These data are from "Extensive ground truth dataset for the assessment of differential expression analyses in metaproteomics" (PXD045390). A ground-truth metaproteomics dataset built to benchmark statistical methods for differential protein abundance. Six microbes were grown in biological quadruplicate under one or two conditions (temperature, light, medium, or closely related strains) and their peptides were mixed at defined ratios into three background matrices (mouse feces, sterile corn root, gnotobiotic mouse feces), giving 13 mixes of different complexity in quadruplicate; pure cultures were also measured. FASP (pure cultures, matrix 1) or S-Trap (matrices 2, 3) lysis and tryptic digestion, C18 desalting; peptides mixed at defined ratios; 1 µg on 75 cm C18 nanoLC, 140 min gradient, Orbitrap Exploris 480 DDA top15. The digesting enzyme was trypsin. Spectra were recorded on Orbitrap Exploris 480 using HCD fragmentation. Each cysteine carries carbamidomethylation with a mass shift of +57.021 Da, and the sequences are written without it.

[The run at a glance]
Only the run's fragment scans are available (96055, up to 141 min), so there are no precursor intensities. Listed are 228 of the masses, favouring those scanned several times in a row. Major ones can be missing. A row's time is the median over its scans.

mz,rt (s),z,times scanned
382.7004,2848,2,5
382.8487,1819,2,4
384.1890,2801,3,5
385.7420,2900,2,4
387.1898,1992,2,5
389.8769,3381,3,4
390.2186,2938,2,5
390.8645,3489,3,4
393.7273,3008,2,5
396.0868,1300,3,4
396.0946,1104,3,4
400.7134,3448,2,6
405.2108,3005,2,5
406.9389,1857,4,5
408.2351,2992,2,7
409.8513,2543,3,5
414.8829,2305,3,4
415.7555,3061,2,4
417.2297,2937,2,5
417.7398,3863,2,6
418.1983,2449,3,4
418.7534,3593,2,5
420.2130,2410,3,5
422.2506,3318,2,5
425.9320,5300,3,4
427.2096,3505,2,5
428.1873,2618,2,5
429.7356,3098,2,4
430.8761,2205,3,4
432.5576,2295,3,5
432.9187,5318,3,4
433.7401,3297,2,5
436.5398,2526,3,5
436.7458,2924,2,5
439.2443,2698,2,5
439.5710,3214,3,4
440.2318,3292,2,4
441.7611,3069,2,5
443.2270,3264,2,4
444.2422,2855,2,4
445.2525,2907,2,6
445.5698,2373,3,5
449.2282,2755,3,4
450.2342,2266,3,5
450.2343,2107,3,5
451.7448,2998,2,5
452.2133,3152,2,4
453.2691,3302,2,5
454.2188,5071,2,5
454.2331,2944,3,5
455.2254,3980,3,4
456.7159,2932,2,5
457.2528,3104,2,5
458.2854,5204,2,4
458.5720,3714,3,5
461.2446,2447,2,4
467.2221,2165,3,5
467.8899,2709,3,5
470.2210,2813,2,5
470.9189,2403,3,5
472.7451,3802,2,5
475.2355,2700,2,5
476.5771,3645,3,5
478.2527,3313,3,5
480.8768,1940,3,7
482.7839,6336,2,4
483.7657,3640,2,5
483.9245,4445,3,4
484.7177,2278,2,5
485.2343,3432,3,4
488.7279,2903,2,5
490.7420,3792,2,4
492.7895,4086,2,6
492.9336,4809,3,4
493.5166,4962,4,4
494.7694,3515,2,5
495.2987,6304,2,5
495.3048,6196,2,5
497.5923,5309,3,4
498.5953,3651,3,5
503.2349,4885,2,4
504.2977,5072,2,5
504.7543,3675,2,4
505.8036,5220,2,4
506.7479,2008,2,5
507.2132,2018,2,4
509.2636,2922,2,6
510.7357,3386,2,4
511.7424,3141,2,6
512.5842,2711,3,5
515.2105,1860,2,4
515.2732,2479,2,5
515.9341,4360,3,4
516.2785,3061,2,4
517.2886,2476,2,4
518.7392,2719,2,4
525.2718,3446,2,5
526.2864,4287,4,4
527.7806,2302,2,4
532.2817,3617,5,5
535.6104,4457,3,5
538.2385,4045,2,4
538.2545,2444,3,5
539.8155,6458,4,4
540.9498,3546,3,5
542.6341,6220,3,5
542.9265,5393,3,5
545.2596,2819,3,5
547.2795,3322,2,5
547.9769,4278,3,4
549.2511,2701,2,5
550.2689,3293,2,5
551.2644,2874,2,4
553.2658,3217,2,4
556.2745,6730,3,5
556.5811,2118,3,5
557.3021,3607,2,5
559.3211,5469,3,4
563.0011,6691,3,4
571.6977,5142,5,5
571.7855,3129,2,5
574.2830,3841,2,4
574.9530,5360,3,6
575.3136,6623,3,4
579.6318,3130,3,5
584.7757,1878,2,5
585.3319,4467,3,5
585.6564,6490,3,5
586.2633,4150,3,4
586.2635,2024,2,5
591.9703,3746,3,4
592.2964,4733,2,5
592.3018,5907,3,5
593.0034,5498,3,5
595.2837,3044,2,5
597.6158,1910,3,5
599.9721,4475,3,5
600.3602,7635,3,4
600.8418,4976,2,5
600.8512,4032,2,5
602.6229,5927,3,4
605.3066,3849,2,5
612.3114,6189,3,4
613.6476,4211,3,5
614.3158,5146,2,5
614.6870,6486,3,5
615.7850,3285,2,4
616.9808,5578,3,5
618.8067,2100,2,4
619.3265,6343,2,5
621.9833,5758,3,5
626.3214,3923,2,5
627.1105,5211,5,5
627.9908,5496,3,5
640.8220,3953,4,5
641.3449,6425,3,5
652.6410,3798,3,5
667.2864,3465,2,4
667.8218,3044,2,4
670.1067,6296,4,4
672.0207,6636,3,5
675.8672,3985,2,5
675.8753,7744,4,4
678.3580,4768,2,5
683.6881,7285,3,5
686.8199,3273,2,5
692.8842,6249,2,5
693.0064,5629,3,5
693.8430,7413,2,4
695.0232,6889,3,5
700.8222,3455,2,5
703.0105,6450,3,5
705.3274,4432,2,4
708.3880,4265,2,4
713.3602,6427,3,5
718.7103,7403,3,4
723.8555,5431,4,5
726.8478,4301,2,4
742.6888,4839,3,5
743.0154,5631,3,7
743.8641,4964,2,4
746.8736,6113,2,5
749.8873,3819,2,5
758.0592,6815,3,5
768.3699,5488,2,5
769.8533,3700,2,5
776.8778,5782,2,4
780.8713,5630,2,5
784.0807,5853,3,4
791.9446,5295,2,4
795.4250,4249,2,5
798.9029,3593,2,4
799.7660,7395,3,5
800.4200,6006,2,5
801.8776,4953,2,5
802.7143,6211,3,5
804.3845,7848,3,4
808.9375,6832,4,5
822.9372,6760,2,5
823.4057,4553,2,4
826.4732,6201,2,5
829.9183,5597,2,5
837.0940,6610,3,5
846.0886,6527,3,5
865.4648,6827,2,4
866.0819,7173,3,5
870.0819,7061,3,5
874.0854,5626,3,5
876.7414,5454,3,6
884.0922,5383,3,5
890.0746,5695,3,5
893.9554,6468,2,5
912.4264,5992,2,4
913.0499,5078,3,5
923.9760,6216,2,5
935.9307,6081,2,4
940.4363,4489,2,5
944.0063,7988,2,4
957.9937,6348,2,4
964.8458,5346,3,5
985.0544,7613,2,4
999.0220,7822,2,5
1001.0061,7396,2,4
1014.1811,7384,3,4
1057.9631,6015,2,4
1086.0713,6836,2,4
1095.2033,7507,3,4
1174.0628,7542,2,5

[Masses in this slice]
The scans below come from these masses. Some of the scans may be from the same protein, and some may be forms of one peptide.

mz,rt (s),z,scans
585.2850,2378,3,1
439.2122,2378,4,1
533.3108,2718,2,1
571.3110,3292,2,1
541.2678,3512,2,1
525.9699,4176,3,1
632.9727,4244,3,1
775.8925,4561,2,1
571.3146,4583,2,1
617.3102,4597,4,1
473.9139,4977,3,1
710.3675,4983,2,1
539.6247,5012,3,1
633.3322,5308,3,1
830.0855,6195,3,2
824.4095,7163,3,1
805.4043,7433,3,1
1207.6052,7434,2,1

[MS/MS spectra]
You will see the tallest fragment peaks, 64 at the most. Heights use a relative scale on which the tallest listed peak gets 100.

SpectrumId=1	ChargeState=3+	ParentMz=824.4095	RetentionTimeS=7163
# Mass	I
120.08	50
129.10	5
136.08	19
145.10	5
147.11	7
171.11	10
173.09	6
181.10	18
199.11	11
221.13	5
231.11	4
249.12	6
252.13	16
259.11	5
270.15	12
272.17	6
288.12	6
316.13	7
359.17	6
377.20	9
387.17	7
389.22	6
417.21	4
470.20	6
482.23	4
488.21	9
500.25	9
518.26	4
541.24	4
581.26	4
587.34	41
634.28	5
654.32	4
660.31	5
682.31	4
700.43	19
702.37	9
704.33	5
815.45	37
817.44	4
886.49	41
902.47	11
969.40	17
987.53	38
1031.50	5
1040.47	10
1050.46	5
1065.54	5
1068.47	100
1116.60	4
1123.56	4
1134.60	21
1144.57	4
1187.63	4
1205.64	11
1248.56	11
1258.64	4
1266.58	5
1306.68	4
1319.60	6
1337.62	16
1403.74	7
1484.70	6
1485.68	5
Best match: (pyro)-QFGATATDHGVPTAFTADLPLTEK
Posterior probability: 0.99
Peak identities: y1 +K (147.11), y3 +TE (377.20), y5 +PL (587.34), y6 +L (700.43), y7 +D (815.45), y8 +A (886.49), y9 +T (987.53), y10 +F (1134.60), y11 +A (1205.64), y12 +T (1306.68), y13 +P (1403.74), y13^2 (702.37), b2 +(pyro)-QF (259.11), b3 +G (316.13), b4 +A (387.17), b5 +T (488.21), b10 (969.40), b11 +V (1068.47), b13 +PT (1266.58), b14 +A (1337.62), b15 +F (1484.70), y1-H2O (129.10), y10-H2O (1116.60), y11-H2O (1187.63), b5-H2O (470.20), b6-H2O (541.24), b11-H2O (1050.46), b13-H2O (1248.56), b14-H2O (1319.60), a2 (231.11), a4 (359.17), internal-AT-CO (145.10), internal-PT-CO (171.11), internal-AT (173.09), internal-PT-H2O (181.10), internal-PT (199.11), internal-FT-CO (221.13), internal-FT (249.12), internal-PTA-H2O (252.13), internal-PTA (270.15), internal-ATD (288.12), internal-PTAF (417.21), internal-PTAFT (518.26), Imm-F (120.08)

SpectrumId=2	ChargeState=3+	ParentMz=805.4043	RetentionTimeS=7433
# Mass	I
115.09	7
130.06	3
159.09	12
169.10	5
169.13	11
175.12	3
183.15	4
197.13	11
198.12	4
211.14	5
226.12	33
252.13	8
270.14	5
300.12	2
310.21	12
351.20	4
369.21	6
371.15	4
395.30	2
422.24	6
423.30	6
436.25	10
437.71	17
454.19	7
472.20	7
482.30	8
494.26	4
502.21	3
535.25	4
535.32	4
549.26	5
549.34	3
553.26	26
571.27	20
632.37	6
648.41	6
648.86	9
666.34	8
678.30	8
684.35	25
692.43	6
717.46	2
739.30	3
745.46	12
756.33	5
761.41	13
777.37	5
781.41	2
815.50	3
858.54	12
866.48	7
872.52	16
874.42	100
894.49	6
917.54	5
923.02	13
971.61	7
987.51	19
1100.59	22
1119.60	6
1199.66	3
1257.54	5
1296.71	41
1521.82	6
Best match: GPNMGADIPTSTDWVGGLNALLSK
Posterior probability: 0.90
Peak identities: y8 (815.50), y9 +G (872.52), y15^2 (781.41), b8 (756.33), b13 (1257.54), b8-NH3 (739.30), Imm-W (159.09)
Probable second peptide in the scan: SDPATVIPLPQPVLLPVESSAER, 3+, precursor 805.78. Ions: y1 (175.12), b3 (300.12), b4 (371.15), b5 (472.20), y5 (549.26), b6 (571.27), y6 (678.30), b7 (684.35), y7 (777.37), y8 (874.42), b9 (894.49), y9 (987.51), y10 (1100.59), b11 (1119.60), y11 (1199.66), y12 (1296.71), y14 (1521.82)

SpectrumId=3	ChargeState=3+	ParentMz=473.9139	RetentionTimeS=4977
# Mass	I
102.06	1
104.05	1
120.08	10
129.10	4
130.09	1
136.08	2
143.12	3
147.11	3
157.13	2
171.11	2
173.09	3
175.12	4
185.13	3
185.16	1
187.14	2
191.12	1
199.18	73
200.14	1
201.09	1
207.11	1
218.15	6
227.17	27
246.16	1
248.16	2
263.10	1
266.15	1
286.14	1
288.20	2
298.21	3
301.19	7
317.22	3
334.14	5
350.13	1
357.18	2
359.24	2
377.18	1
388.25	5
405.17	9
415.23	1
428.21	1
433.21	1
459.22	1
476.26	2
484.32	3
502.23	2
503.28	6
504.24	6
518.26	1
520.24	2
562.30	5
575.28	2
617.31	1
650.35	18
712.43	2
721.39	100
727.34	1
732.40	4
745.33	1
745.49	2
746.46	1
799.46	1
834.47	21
Best match: EKFDPAGIFNPGK
Posterior probability: 0.90
Peak identities: y1 +K (147.11), y3 +PG (301.19), y4 +N (415.23), y5 +F (562.30), y7 +GI (732.40), b4 (520.24), y1-H2O (129.10), y1-NH3 (130.09), b4-H2O (502.23), b7-H2O (727.34), a1 (102.06), Imm-F (120.08)
Probable second peptide in the scan: LLAFDAVAK, 2+, precursor 474.28. Ions: y2 (218.15), b2 (227.17), b3 (298.21), y3 (317.22), y4 (388.25), y5 (503.28), y6 (650.35), y7 (721.39), y8 (834.47)

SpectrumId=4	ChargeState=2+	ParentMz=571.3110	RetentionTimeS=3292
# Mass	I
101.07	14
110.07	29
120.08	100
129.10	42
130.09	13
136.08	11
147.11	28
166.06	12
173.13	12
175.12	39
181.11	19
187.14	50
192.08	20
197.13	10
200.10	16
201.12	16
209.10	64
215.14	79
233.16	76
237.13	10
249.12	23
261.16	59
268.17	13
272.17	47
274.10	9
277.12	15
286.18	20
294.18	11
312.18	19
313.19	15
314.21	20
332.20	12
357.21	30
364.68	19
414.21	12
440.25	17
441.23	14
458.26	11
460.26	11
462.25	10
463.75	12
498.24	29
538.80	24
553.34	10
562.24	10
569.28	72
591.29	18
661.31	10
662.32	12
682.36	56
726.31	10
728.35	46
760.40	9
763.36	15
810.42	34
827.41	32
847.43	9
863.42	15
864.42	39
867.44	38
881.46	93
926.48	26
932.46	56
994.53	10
Best match: FLAQLAGEHR
Posterior probability: 0.99
Peak identities: y1 +R (175.12), y2 +H (312.18), y4 +GE (498.24), y5 +A (569.28), y6 +L (682.36), y7 +Q (810.42), y8 +A (881.46), y8^2 (441.23), b2 +FL (261.16), b3 +A (332.20), b4 +Q (460.26), a2 (233.16), internal-LAQ (313.19), Imm-Q (101.07), Imm-H (110.07), Imm-F (120.08)
Probable second peptide in the scan: TLVVHEVMGR, 2+, precursor 570.81. Ions: b2 (215.14), b3 (314.21), y4 (462.25), y5 (591.29), y6 (728.35)

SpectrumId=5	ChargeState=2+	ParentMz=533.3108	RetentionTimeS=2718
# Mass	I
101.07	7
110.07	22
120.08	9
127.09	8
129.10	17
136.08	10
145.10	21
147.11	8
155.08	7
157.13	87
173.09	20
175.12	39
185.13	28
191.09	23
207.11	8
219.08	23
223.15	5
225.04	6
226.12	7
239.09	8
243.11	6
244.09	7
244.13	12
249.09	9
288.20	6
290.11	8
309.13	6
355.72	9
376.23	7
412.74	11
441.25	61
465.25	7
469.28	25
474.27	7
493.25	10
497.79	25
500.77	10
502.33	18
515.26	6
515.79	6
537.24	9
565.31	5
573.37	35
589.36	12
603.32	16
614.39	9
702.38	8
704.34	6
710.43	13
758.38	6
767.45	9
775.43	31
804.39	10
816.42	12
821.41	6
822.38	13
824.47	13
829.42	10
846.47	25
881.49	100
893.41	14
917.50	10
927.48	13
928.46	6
Best match: ALGGGHATLIR
Posterior probability: 0.99
Peak identities: y1 +R (175.12), y2 +I (288.20), y4 +TL (502.33), y5 +A (573.37), y6 +H (710.43), y6^2 (355.72), y7 +G (767.45), y8 +G (824.47), y8^2 (412.74), y9 +G (881.49), y9^2 (441.25), y10^2 +L (497.79), b2 +AL (185.13), b6 (493.25), a2 (157.13), a6 (465.25), internal-AT-CO (145.10), internal-AT-H2O (155.08), internal-AT (173.09), internal-GGGH (309.13), Imm-H (110.07)
Probable second peptide in the scan: M(ox)AAGETTVIR, 2+, precursor 532.77. Ions: b2 (219.08), b3 (290.11), y5 (589.36), y7 (775.43), y8 (846.47), y9 (917.50)

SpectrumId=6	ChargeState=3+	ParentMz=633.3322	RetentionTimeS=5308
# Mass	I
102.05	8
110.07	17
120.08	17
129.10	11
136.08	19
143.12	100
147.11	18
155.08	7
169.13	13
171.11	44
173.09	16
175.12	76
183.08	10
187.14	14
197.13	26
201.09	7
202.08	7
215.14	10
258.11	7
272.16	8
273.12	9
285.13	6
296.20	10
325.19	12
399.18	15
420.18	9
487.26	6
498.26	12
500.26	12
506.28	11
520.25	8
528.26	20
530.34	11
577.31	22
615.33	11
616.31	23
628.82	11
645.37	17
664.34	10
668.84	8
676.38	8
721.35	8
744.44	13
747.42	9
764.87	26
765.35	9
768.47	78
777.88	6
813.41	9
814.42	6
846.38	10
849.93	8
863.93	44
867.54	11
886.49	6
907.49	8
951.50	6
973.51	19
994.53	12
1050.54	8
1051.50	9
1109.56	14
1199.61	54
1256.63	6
Best match: AVTAAFHPEPEAVAMLSR picked at isotope +1
Posterior probability: 0.90
Peak identities: y1 +R (175.12), y4 +MLS (506.28), y5 +A (577.31), y6 +V (676.38), y7 +A (747.42), y9 +PE (973.51), y9^2 (487.26), y11 +PE (1199.61), y12^2 +H (668.84), y14^2 +AF (777.88), y15^2 +A (813.41), y16^2 +T (863.93), b2 +AV (171.11), b3 +T (272.16), b4-H2O (325.19), a2 (143.12), internal-TA-H2O (155.08), internal-TA (173.09), internal-EA-H2O (183.08), internal-EA (201.09), internal-FH (285.13), Imm-E (102.05), Imm-H (110.07), Imm-F (120.08)

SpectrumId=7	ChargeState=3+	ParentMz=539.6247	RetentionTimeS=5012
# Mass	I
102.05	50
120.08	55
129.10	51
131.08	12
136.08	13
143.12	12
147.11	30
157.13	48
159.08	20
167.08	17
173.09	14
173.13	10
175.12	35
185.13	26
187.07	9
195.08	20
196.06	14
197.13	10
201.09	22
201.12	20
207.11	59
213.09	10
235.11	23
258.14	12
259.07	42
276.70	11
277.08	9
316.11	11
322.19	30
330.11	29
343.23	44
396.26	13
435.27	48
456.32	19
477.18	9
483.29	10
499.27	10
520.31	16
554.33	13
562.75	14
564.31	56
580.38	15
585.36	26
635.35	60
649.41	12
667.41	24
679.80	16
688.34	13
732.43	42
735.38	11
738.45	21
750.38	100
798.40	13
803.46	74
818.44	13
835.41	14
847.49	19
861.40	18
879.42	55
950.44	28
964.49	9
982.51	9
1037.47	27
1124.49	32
Best match: ALKGPLSAEDAELFR
Posterior probability: 0.99
Peak identities: y1 +R (175.12), y2 +F (322.19), y3 +L (435.27), y4 +E (564.31), y5 +A (635.35), y6 +D (750.38), y7 +E (879.42), b2 +AL (185.13), b6 (580.38), b7 +S (667.41), b8 +A (738.45), b10 +ED (982.51), y7-H2O (861.40), b7-H2O (649.41), a2 (157.13), internal-SA-CO (131.08), internal-SA (159.08), internal-AE-CO (173.09), internal-LS-CO (173.13), internal-DA (187.07), internal-AE (201.09), internal-LS (201.12), internal-AED (316.11), internal-LKGP (396.26), Imm-E (102.05), Imm-F (120.08)
Probable second peptide in the scan: EM(ox)AFELPVK, 2+, precursor 540.28. Ions: y1 (147.11), b2 (277.08), y3 (343.23), y4 (456.32), y5 (585.36), y6 (732.43), y7 (803.46)

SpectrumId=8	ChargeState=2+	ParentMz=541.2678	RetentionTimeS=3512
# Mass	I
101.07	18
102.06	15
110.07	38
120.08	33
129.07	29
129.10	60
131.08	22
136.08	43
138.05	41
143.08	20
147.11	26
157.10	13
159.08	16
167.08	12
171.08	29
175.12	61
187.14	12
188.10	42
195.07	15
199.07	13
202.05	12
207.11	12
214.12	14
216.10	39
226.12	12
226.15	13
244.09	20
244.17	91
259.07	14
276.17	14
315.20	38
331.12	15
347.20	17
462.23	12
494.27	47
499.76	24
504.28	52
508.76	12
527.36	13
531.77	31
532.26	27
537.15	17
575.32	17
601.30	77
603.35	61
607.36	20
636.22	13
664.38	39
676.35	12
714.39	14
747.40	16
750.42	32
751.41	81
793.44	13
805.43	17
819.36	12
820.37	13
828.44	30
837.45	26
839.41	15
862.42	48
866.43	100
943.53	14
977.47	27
Best match: NTDSGLFATR
Posterior probability: 0.99
Peak identities: y1 +R (175.12), y2 +T (276.17), y3 +A (347.20), y4 +F (494.27), y5 +L (607.36), y6 +G (664.38), y7 +S (751.41), y8 +D (866.43), b2 +NT (216.10), b3 +D (331.12), b2-NH3 (199.07), a2 (188.10), precursor-H2O^2 (532.26), Imm-F (120.08)

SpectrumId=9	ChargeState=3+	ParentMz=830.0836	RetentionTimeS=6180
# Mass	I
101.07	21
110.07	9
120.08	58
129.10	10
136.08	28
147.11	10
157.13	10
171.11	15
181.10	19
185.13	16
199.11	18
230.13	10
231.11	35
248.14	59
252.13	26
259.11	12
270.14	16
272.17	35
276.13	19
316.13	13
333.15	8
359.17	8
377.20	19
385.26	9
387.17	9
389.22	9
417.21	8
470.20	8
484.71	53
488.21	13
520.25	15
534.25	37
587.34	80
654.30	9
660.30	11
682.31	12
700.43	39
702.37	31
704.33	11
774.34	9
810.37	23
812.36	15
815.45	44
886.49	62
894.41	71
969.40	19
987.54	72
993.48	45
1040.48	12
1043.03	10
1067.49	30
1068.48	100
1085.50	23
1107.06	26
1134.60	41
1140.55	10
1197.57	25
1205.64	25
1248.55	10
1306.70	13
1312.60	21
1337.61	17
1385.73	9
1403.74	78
Against scan 1, this peptide measures about 17.02 Da heavier. Recurring here: that scan's y7, y8, y9, y10, y11, y12, y13 and y13^2. Moved by the same mass: that scan's b3 to 333.15, b11 to 1085.50.
Best match: QFGATATDHGVPTAFTADLPLTEK
Posterior probability: 0.99
Peak identities: y1 +K (147.11), y3 +TE (377.20), y5 +PL (587.34), y6 +L (700.43), y7 +D (815.45), y8 +A (886.49), y9 +T (987.54), y10 +F (1134.60), y11 +A (1205.64), y12 +T (1306.70), y13 +P (1403.74), y13^2 (702.37), y20^2 (1043.03), b3 +QFG (333.15), b11 (1085.50), y1-H2O (129.10), y13-H2O (1385.73), b2-NH3 (259.11), b3-NH3 (316.13), b4-NH3 (387.17), b5-NH3 (488.21), b7-NH3 (660.30), b8-H2O (774.34), b10-NH3 (969.40), b10-H2O^2 (484.71), b11-H2O (1067.49), b11-NH3 (1068.48), b11-H2O^2 (534.25), b14-NH3 (1337.61), a1 (101.07), a2 (248.14), internal-PT-CO (171.11), internal-PT-H2O (181.10), internal-PT (199.11), internal-PTA-H2O (252.13), internal-PTA (270.14), internal-PTAF (417.21), Imm-H (110.07), Imm-F (120.08)

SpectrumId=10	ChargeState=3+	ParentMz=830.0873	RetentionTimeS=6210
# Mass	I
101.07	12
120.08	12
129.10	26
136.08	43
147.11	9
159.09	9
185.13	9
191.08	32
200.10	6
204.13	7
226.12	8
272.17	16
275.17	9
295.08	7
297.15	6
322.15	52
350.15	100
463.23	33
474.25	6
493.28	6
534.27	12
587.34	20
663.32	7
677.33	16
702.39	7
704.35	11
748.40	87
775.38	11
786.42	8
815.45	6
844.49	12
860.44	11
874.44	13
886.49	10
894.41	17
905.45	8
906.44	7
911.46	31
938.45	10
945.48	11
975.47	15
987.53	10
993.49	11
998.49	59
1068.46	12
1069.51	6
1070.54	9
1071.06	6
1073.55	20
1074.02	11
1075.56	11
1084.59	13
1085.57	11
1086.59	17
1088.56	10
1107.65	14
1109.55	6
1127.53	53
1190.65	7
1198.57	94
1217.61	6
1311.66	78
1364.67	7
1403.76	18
Same precursor as scan 9. The peaks in common include that scan's y1, y5, y7, y8, y9, y13 and y13^2.
Best match: QFGATATDHGVPTAFTADLPLTEK
Posterior probability: 0.90
Peak identities: y1 +K (147.11), y5 (587.34), y7 +DL (815.45), y8 +A (886.49), y9 +T (987.53), y13 (1403.76), y13^2 (702.39), b7 (677.33), y1-H2O (129.10), b11-NH3 (1068.46), a1 (101.07), Imm-F (120.08)
Probable second peptide in the scan: YWLAESYPASFAAGK, 2+, precursor 830.90. Ions: y2 (204.13), y3 (275.17), b2 (350.15), b3 (463.23), y5 (493.28), b4 (534.27), b5 (663.32), y8 (748.40), y9 (911.46), y10 (998.49), y11 (1127.53), y12 (1198.57), y13 (1311.66)

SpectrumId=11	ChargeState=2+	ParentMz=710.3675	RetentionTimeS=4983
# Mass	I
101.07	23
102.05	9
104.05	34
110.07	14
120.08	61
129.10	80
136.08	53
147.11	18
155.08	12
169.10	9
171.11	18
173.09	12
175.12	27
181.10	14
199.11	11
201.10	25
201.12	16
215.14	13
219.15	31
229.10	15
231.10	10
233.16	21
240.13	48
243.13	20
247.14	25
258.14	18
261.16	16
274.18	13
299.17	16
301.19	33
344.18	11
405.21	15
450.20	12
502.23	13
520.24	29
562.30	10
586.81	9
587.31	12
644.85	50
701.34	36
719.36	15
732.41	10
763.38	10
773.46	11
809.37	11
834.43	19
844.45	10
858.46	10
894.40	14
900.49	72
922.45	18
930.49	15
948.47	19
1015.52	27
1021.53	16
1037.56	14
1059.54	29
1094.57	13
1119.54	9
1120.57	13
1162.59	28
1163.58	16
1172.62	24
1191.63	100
Same neutral mass as scan 3, in a different charge state and at about the same time. Recurring here: that scan's b4, y1, y3, y5 and y7.
Best match: EKFDPAGIFNPGK
Posterior probability: 0.99
Peak identities: y1 +K (147.11), y3 +PG (301.19), y5 +FN (562.30), y7 +GI (732.41), y9 +PA (900.49), y10 +D (1015.52), y11 +F (1162.59), b2 +EK (258.14), b3 +F (405.21), b4 +D (520.24), b10 (1119.54), y1-H2O (129.10), b2-H2O (240.13), b4-H2O (502.23), a1 (102.05), Imm-F (120.08)

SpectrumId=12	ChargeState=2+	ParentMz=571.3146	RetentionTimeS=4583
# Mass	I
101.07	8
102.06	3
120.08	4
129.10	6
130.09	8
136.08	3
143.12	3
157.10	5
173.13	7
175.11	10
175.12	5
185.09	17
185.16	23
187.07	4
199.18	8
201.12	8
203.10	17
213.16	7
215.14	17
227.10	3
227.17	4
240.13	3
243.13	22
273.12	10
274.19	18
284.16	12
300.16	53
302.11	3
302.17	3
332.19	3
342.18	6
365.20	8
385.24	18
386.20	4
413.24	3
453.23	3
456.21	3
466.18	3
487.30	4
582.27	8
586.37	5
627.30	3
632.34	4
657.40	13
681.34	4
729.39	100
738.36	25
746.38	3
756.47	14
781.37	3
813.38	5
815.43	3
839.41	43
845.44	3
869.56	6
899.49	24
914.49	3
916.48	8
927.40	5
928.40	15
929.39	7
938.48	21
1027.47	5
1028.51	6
Best match: IEGLPGSVDVR
Posterior probability: 0.99
Peak identities: y1 +R (175.12), y2 +V (274.19), y6 (632.34), y7 +P (729.39), y7^2 (365.20), y9 +GL (899.49), b2 +IE (243.13), b3 +G (300.16), b4 +L (413.24), a2 (215.14), a4 (385.24), internal-PGSVD (456.21), Imm-E (102.06)
Probable second peptide in the scan: SGQIVAVAALGR, 2+, precursor 571.34. Ions: b3 (273.12), y5 (487.30), y6 (586.37), y7 (657.40), y8 (756.47), y9 (869.56)

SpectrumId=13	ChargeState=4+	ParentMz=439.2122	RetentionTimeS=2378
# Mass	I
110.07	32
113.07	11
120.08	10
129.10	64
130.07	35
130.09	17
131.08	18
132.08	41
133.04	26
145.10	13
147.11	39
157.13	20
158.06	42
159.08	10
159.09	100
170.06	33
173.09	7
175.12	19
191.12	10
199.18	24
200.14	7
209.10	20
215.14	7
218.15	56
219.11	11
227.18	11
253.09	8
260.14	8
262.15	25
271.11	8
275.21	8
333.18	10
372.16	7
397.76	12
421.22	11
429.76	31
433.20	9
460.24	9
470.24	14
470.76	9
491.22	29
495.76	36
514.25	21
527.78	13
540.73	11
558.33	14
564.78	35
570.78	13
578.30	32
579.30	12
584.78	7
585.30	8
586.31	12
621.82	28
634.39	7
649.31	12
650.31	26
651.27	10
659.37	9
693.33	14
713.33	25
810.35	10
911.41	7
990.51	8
Best match: AHAESGRPLAICGGDSR
Posterior probability: 0.90
Peak identities: y1 +R (175.12), y2 +S (262.15), y5 +GGD (491.22), b2 +AH (209.10), b9^2 (460.24), b10 +A (990.51), b10^2 (495.76), y10-H2O^2 (514.25), Imm-H (110.07), Imm-C(cam) (133.04)

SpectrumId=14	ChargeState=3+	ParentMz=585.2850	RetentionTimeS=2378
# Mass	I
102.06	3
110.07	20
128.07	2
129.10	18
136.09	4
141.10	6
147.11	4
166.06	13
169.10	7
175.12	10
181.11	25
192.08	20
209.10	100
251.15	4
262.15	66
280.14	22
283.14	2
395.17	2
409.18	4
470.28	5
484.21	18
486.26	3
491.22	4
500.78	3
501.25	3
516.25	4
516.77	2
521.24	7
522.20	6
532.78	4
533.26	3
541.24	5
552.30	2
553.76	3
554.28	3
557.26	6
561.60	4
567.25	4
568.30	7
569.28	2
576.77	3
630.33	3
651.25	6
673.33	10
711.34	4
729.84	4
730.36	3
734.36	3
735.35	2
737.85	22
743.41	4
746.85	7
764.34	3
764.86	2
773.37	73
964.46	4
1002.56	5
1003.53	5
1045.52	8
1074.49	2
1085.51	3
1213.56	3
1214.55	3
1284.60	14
The same neutral mass as scan 13, at another charge and at about the same time. Recurring here: that scan's b2, y1, y2 and y5.
Best match: AHAESGRPLAICGGDSR
Posterior probability: 0.99
Peak identities: y1 +R (175.12), y2 +S (262.15), y5 +GGD (491.22), y6 +C (651.25), y7 +I (764.34), y10 +PLA (1045.52), y13^2 +SGR (673.33), y14^2 +E (737.85), y15^2 +A (773.37), y16^3 +H (561.60), b2 +AH (209.10), b3 +A (280.14), b4 +E (409.18), b11^2 (552.30), b15^2 (746.85), y15-NH3^2 (764.86), a2 (181.11), Imm-E (102.06), Imm-H (110.07)

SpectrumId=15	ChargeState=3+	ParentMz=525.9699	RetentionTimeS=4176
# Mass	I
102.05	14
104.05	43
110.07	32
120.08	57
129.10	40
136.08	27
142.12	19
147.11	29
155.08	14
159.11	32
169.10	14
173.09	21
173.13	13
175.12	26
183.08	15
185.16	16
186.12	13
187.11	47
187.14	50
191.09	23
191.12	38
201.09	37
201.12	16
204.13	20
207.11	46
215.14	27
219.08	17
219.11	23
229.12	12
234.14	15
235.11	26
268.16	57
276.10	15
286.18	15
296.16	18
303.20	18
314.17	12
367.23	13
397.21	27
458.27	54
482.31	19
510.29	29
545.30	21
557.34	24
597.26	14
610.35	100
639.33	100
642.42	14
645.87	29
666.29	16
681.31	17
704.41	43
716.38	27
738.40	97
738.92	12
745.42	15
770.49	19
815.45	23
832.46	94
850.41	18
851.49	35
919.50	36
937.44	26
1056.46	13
Best match: VSVAPGTGHQLVAALR
Posterior probability: 0.90
Peak identities: y1 +R (175.12), y6 (642.42), y7 +Q (770.49), y12^2 (610.35), y13^2 +A (645.87), y15^2 +SV (738.92), b2 +VS (187.11), b3 +V (286.18), b2-H2O (169.10), b3-H2O (268.16), a2 (159.11), Imm-H (110.07)
Probable second peptide in the scan: MSGAFVPSVR, 2+, precursor 525.77. Ions: b3 (276.10), y4 (458.27), y5 (557.34), y6 (704.41), y9 (919.50)

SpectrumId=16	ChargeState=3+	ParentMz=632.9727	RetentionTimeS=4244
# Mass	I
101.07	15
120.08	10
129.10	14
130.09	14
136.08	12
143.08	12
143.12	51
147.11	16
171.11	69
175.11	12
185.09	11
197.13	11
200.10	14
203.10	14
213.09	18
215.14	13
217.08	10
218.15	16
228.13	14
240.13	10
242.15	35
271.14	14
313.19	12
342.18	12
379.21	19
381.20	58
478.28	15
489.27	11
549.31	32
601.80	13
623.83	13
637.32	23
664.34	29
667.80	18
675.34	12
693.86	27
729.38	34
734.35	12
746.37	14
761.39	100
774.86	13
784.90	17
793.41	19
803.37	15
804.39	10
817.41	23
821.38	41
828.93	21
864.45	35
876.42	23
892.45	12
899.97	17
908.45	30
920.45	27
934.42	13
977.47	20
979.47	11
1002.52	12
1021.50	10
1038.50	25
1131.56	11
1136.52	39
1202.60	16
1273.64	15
Best match: TTYRPDSVTDPDAVGFR
Posterior probability: 0.99
Peak identities: y3 +GFR (379.21), y4 +V (478.28), y5 +A (549.31), y6 +D (664.34), y7 +P (761.39), y7^2 (381.20), y8 +D (876.42), y9 +T (977.47), b2 +TT (203.10), b6 (734.35), b7 +S (821.38), b8 +V (920.45), b9 +T (1021.50), b10 +D (1136.52), b2-H2O (185.09), b7-H2O (803.37), a2 (175.11), a8 (892.45), internal-AVG (228.13), Imm-F (120.08), Imm-Y (136.08)

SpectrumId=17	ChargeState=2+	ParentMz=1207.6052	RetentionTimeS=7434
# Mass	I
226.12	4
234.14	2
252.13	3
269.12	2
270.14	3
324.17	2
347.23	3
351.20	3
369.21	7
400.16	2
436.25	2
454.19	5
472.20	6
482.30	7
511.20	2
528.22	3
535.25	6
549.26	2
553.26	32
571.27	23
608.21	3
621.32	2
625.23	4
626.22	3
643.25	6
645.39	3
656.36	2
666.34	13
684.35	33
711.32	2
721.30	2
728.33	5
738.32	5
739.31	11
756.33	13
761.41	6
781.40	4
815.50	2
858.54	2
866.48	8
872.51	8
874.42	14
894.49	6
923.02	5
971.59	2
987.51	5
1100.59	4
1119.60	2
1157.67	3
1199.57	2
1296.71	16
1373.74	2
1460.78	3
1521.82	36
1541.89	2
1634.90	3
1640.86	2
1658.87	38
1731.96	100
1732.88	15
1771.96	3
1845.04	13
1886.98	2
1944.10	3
Same neutral mass as scan 2, in a different charge state and at about the same time. The peaks in common include that scan's b8, y8, y9 and y15^2.
Best match: GPNMGADIPTSTDWVGGLNALLSK
Posterior probability: 0.99
Peak identities: y2 +SK (234.14), y3 +L (347.23), y6 +NAL (645.39), y8 +GL (815.50), y9 +G (872.51), y10 +V (971.59), y11 +W (1157.67), y13 +TD (1373.74), y14 +S (1460.78), y15^2 +T (781.40), y16 +P (1658.87), y17 +I (1771.96), y18 +D (1886.98), b3 +GPN (269.12), b4 +M (400.16), b6 +GA (528.22), b7 +D (643.25), b8 +I (756.33), y16-H2O (1640.86), b6-NH3 (511.20), b7-H2O (625.23), b7-NH3 (626.22), b8-H2O (738.32), b8-NH3 (739.31), a8 (728.33)
Probable second peptide in the scan: SDPATVIPLPQPVLLPVESSAER, 2+, precursor 1208.16. Ions: b5 (472.20), y5 (549.26), b6 (571.27), b7 (684.35), y8 (874.42), b9 (894.49), y9 (987.51), y10 (1100.59), b11 (1119.60), y12 (1296.71), y14 (1521.82), b15 (1541.89), y15 (1634.90), y16 (1731.96), y17 (1845.04), y18 (1944.10)

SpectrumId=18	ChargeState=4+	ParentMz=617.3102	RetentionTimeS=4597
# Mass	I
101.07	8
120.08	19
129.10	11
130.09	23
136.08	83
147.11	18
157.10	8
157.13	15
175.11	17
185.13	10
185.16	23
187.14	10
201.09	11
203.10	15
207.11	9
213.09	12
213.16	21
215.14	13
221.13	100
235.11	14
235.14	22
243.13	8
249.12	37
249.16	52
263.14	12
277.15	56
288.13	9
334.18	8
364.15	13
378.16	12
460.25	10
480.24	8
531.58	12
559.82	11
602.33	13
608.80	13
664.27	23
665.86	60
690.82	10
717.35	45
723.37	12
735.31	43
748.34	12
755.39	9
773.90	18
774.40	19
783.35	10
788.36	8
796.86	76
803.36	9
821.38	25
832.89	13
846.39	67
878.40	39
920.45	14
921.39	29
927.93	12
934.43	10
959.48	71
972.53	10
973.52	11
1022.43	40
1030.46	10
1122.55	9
Against scan 16, this peptide measures about 569.32 Da heavier. Shared peaks include scan 16's b2, b7 and b8. Moved by the same mass, divided by the ion's charge: scan 16's y7^2 to 665.86 (y12^2 here).
Best match: TTYRPDSVTDPDAVGFRDNLVK
Posterior probability: 0.90
Peak identities: y1 +K (147.11), y10^2 (559.82), y12^2 +PD (665.86), y13^2 +D (723.37), y14^2 +T (773.90), y20^3 (755.39), b2 +TT (203.10), b7 (821.38), b8 +V (920.45), y1-H2O (129.10), y1-NH3 (130.09), b7-H2O (803.36), a2 (175.11), Imm-F (120.08), Imm-Y (136.08), y14^2 M+1 (774.40)
Probable second peptide in the scan: VLTWAMENDR, 2+, precursor 617.80. Ions: b2 (213.16), y5 (664.27), y6 (735.31), y7 (921.39), y8 (1022.43)

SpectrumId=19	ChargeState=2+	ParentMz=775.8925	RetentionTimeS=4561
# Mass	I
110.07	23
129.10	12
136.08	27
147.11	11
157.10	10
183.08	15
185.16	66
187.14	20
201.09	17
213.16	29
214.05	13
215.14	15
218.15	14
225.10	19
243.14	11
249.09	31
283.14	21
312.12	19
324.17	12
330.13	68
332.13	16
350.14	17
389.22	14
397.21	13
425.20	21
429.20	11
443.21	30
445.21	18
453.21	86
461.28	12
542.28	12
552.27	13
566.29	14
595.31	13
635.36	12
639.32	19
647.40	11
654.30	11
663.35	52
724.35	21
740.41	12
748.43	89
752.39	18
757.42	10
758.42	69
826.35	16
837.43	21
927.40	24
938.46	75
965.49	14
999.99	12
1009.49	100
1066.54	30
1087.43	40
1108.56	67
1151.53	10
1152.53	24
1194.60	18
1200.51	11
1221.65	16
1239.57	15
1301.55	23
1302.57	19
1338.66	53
Best match: EAEIVAGELSYGNAK
Posterior probability: 0.99
Peak identities: y1 +K (147.11), y2 +A (218.15), y4 +GN (389.22), y5 +Y (552.27), y7 +LS (752.39), y9 +GE (938.46), y10 +A (1009.49), y11 +V (1108.56), y12 +I (1221.65), b2 +EA (201.09), b3 +E (330.13), b4 +I (443.21), b5 +V (542.28), y1-H2O (129.10), b2-H2O (183.08), b3-H2O (312.12), b4-H2O (425.20), b6-H2O (595.31), Imm-Y (136.08)
Probable second peptide in the scan: LVGSGATQIEFETAK, 2+, precursor 775.91. Ions: b2 (213.16), y6 (724.35), y8 (965.49), y9 (1066.54), y11 (1194.60), y13 (1338.66)

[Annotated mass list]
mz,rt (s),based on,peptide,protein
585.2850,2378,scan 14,AHAESGRPLAICGGDSR,glcE
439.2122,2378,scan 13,AHAESGRPLAICGGDSR,glcE
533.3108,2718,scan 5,ALGGGHATLIR,glcE
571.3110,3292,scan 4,FLAQLAGEHR,Uronate isomerase (Q1MN65)
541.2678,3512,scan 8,NTDSGLFATR,Uronate isomerase (Q1MN65)
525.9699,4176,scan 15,VSVAPGTGHQLVAALR,glcE
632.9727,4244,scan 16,TTYRPDSVTDPDAVGFR,Uronate isomerase (Q1MN65)
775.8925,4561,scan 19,EAEIVAGELSYGNAK,Uronate isomerase (Q1MN65)
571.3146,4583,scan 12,IEGLPGSVDVR,glcE
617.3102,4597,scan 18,TTYRPDSVTDPDAVGFRDNLVK,Uronate isomerase (Q1MN65)
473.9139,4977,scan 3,EKFDPAGIFNPGK,glcE
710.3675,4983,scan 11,EKFDPAGIFNPGK,glcE
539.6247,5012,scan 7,ALKGPLSAEDAELFR,Uronate isomerase (Q1MN65)
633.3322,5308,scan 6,AVTAAFHPEPEAVAMLSR picked at isotope +1,glcE
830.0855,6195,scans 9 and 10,QFGATATDHGVPTAFTADLPLTEK,Uronate isomerase (Q1MN65)
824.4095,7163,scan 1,(pyro)-QFGATATDHGVPTAFTADLPLTEK,Uronate isomerase (Q1MN65)
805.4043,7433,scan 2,GPNMGADIPTSTDWVGGLNALLSK,Uronate isomerase (Q1MN65)
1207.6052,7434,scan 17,GPNMGADIPTSTDWVGGLNALLSK,Uronate isomerase (Q1MN65)

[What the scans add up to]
- Scans 1, 2, 4, 7, 8, 9, 10, 16, 17, 18 and 19: 8 peptides of Uronate isomerase (RL0099, Q1MN65, Rhizobium johnstonii). These scans cover residues 194-215, 243-266, 273-287, 314-347, 438-447 and 452-466 of its 471 residues.
- Scans 3, 5, 6, 11, 12, 13, 14 and 15: 6 peptides of Glycolate oxidase subunit (glcE, Q1MKZ3, Rhizobium johnstonii). These scans cover residues 18-34, 241-251, 297-312, 347-357, 364-381 and 385-397 of its 399 residues.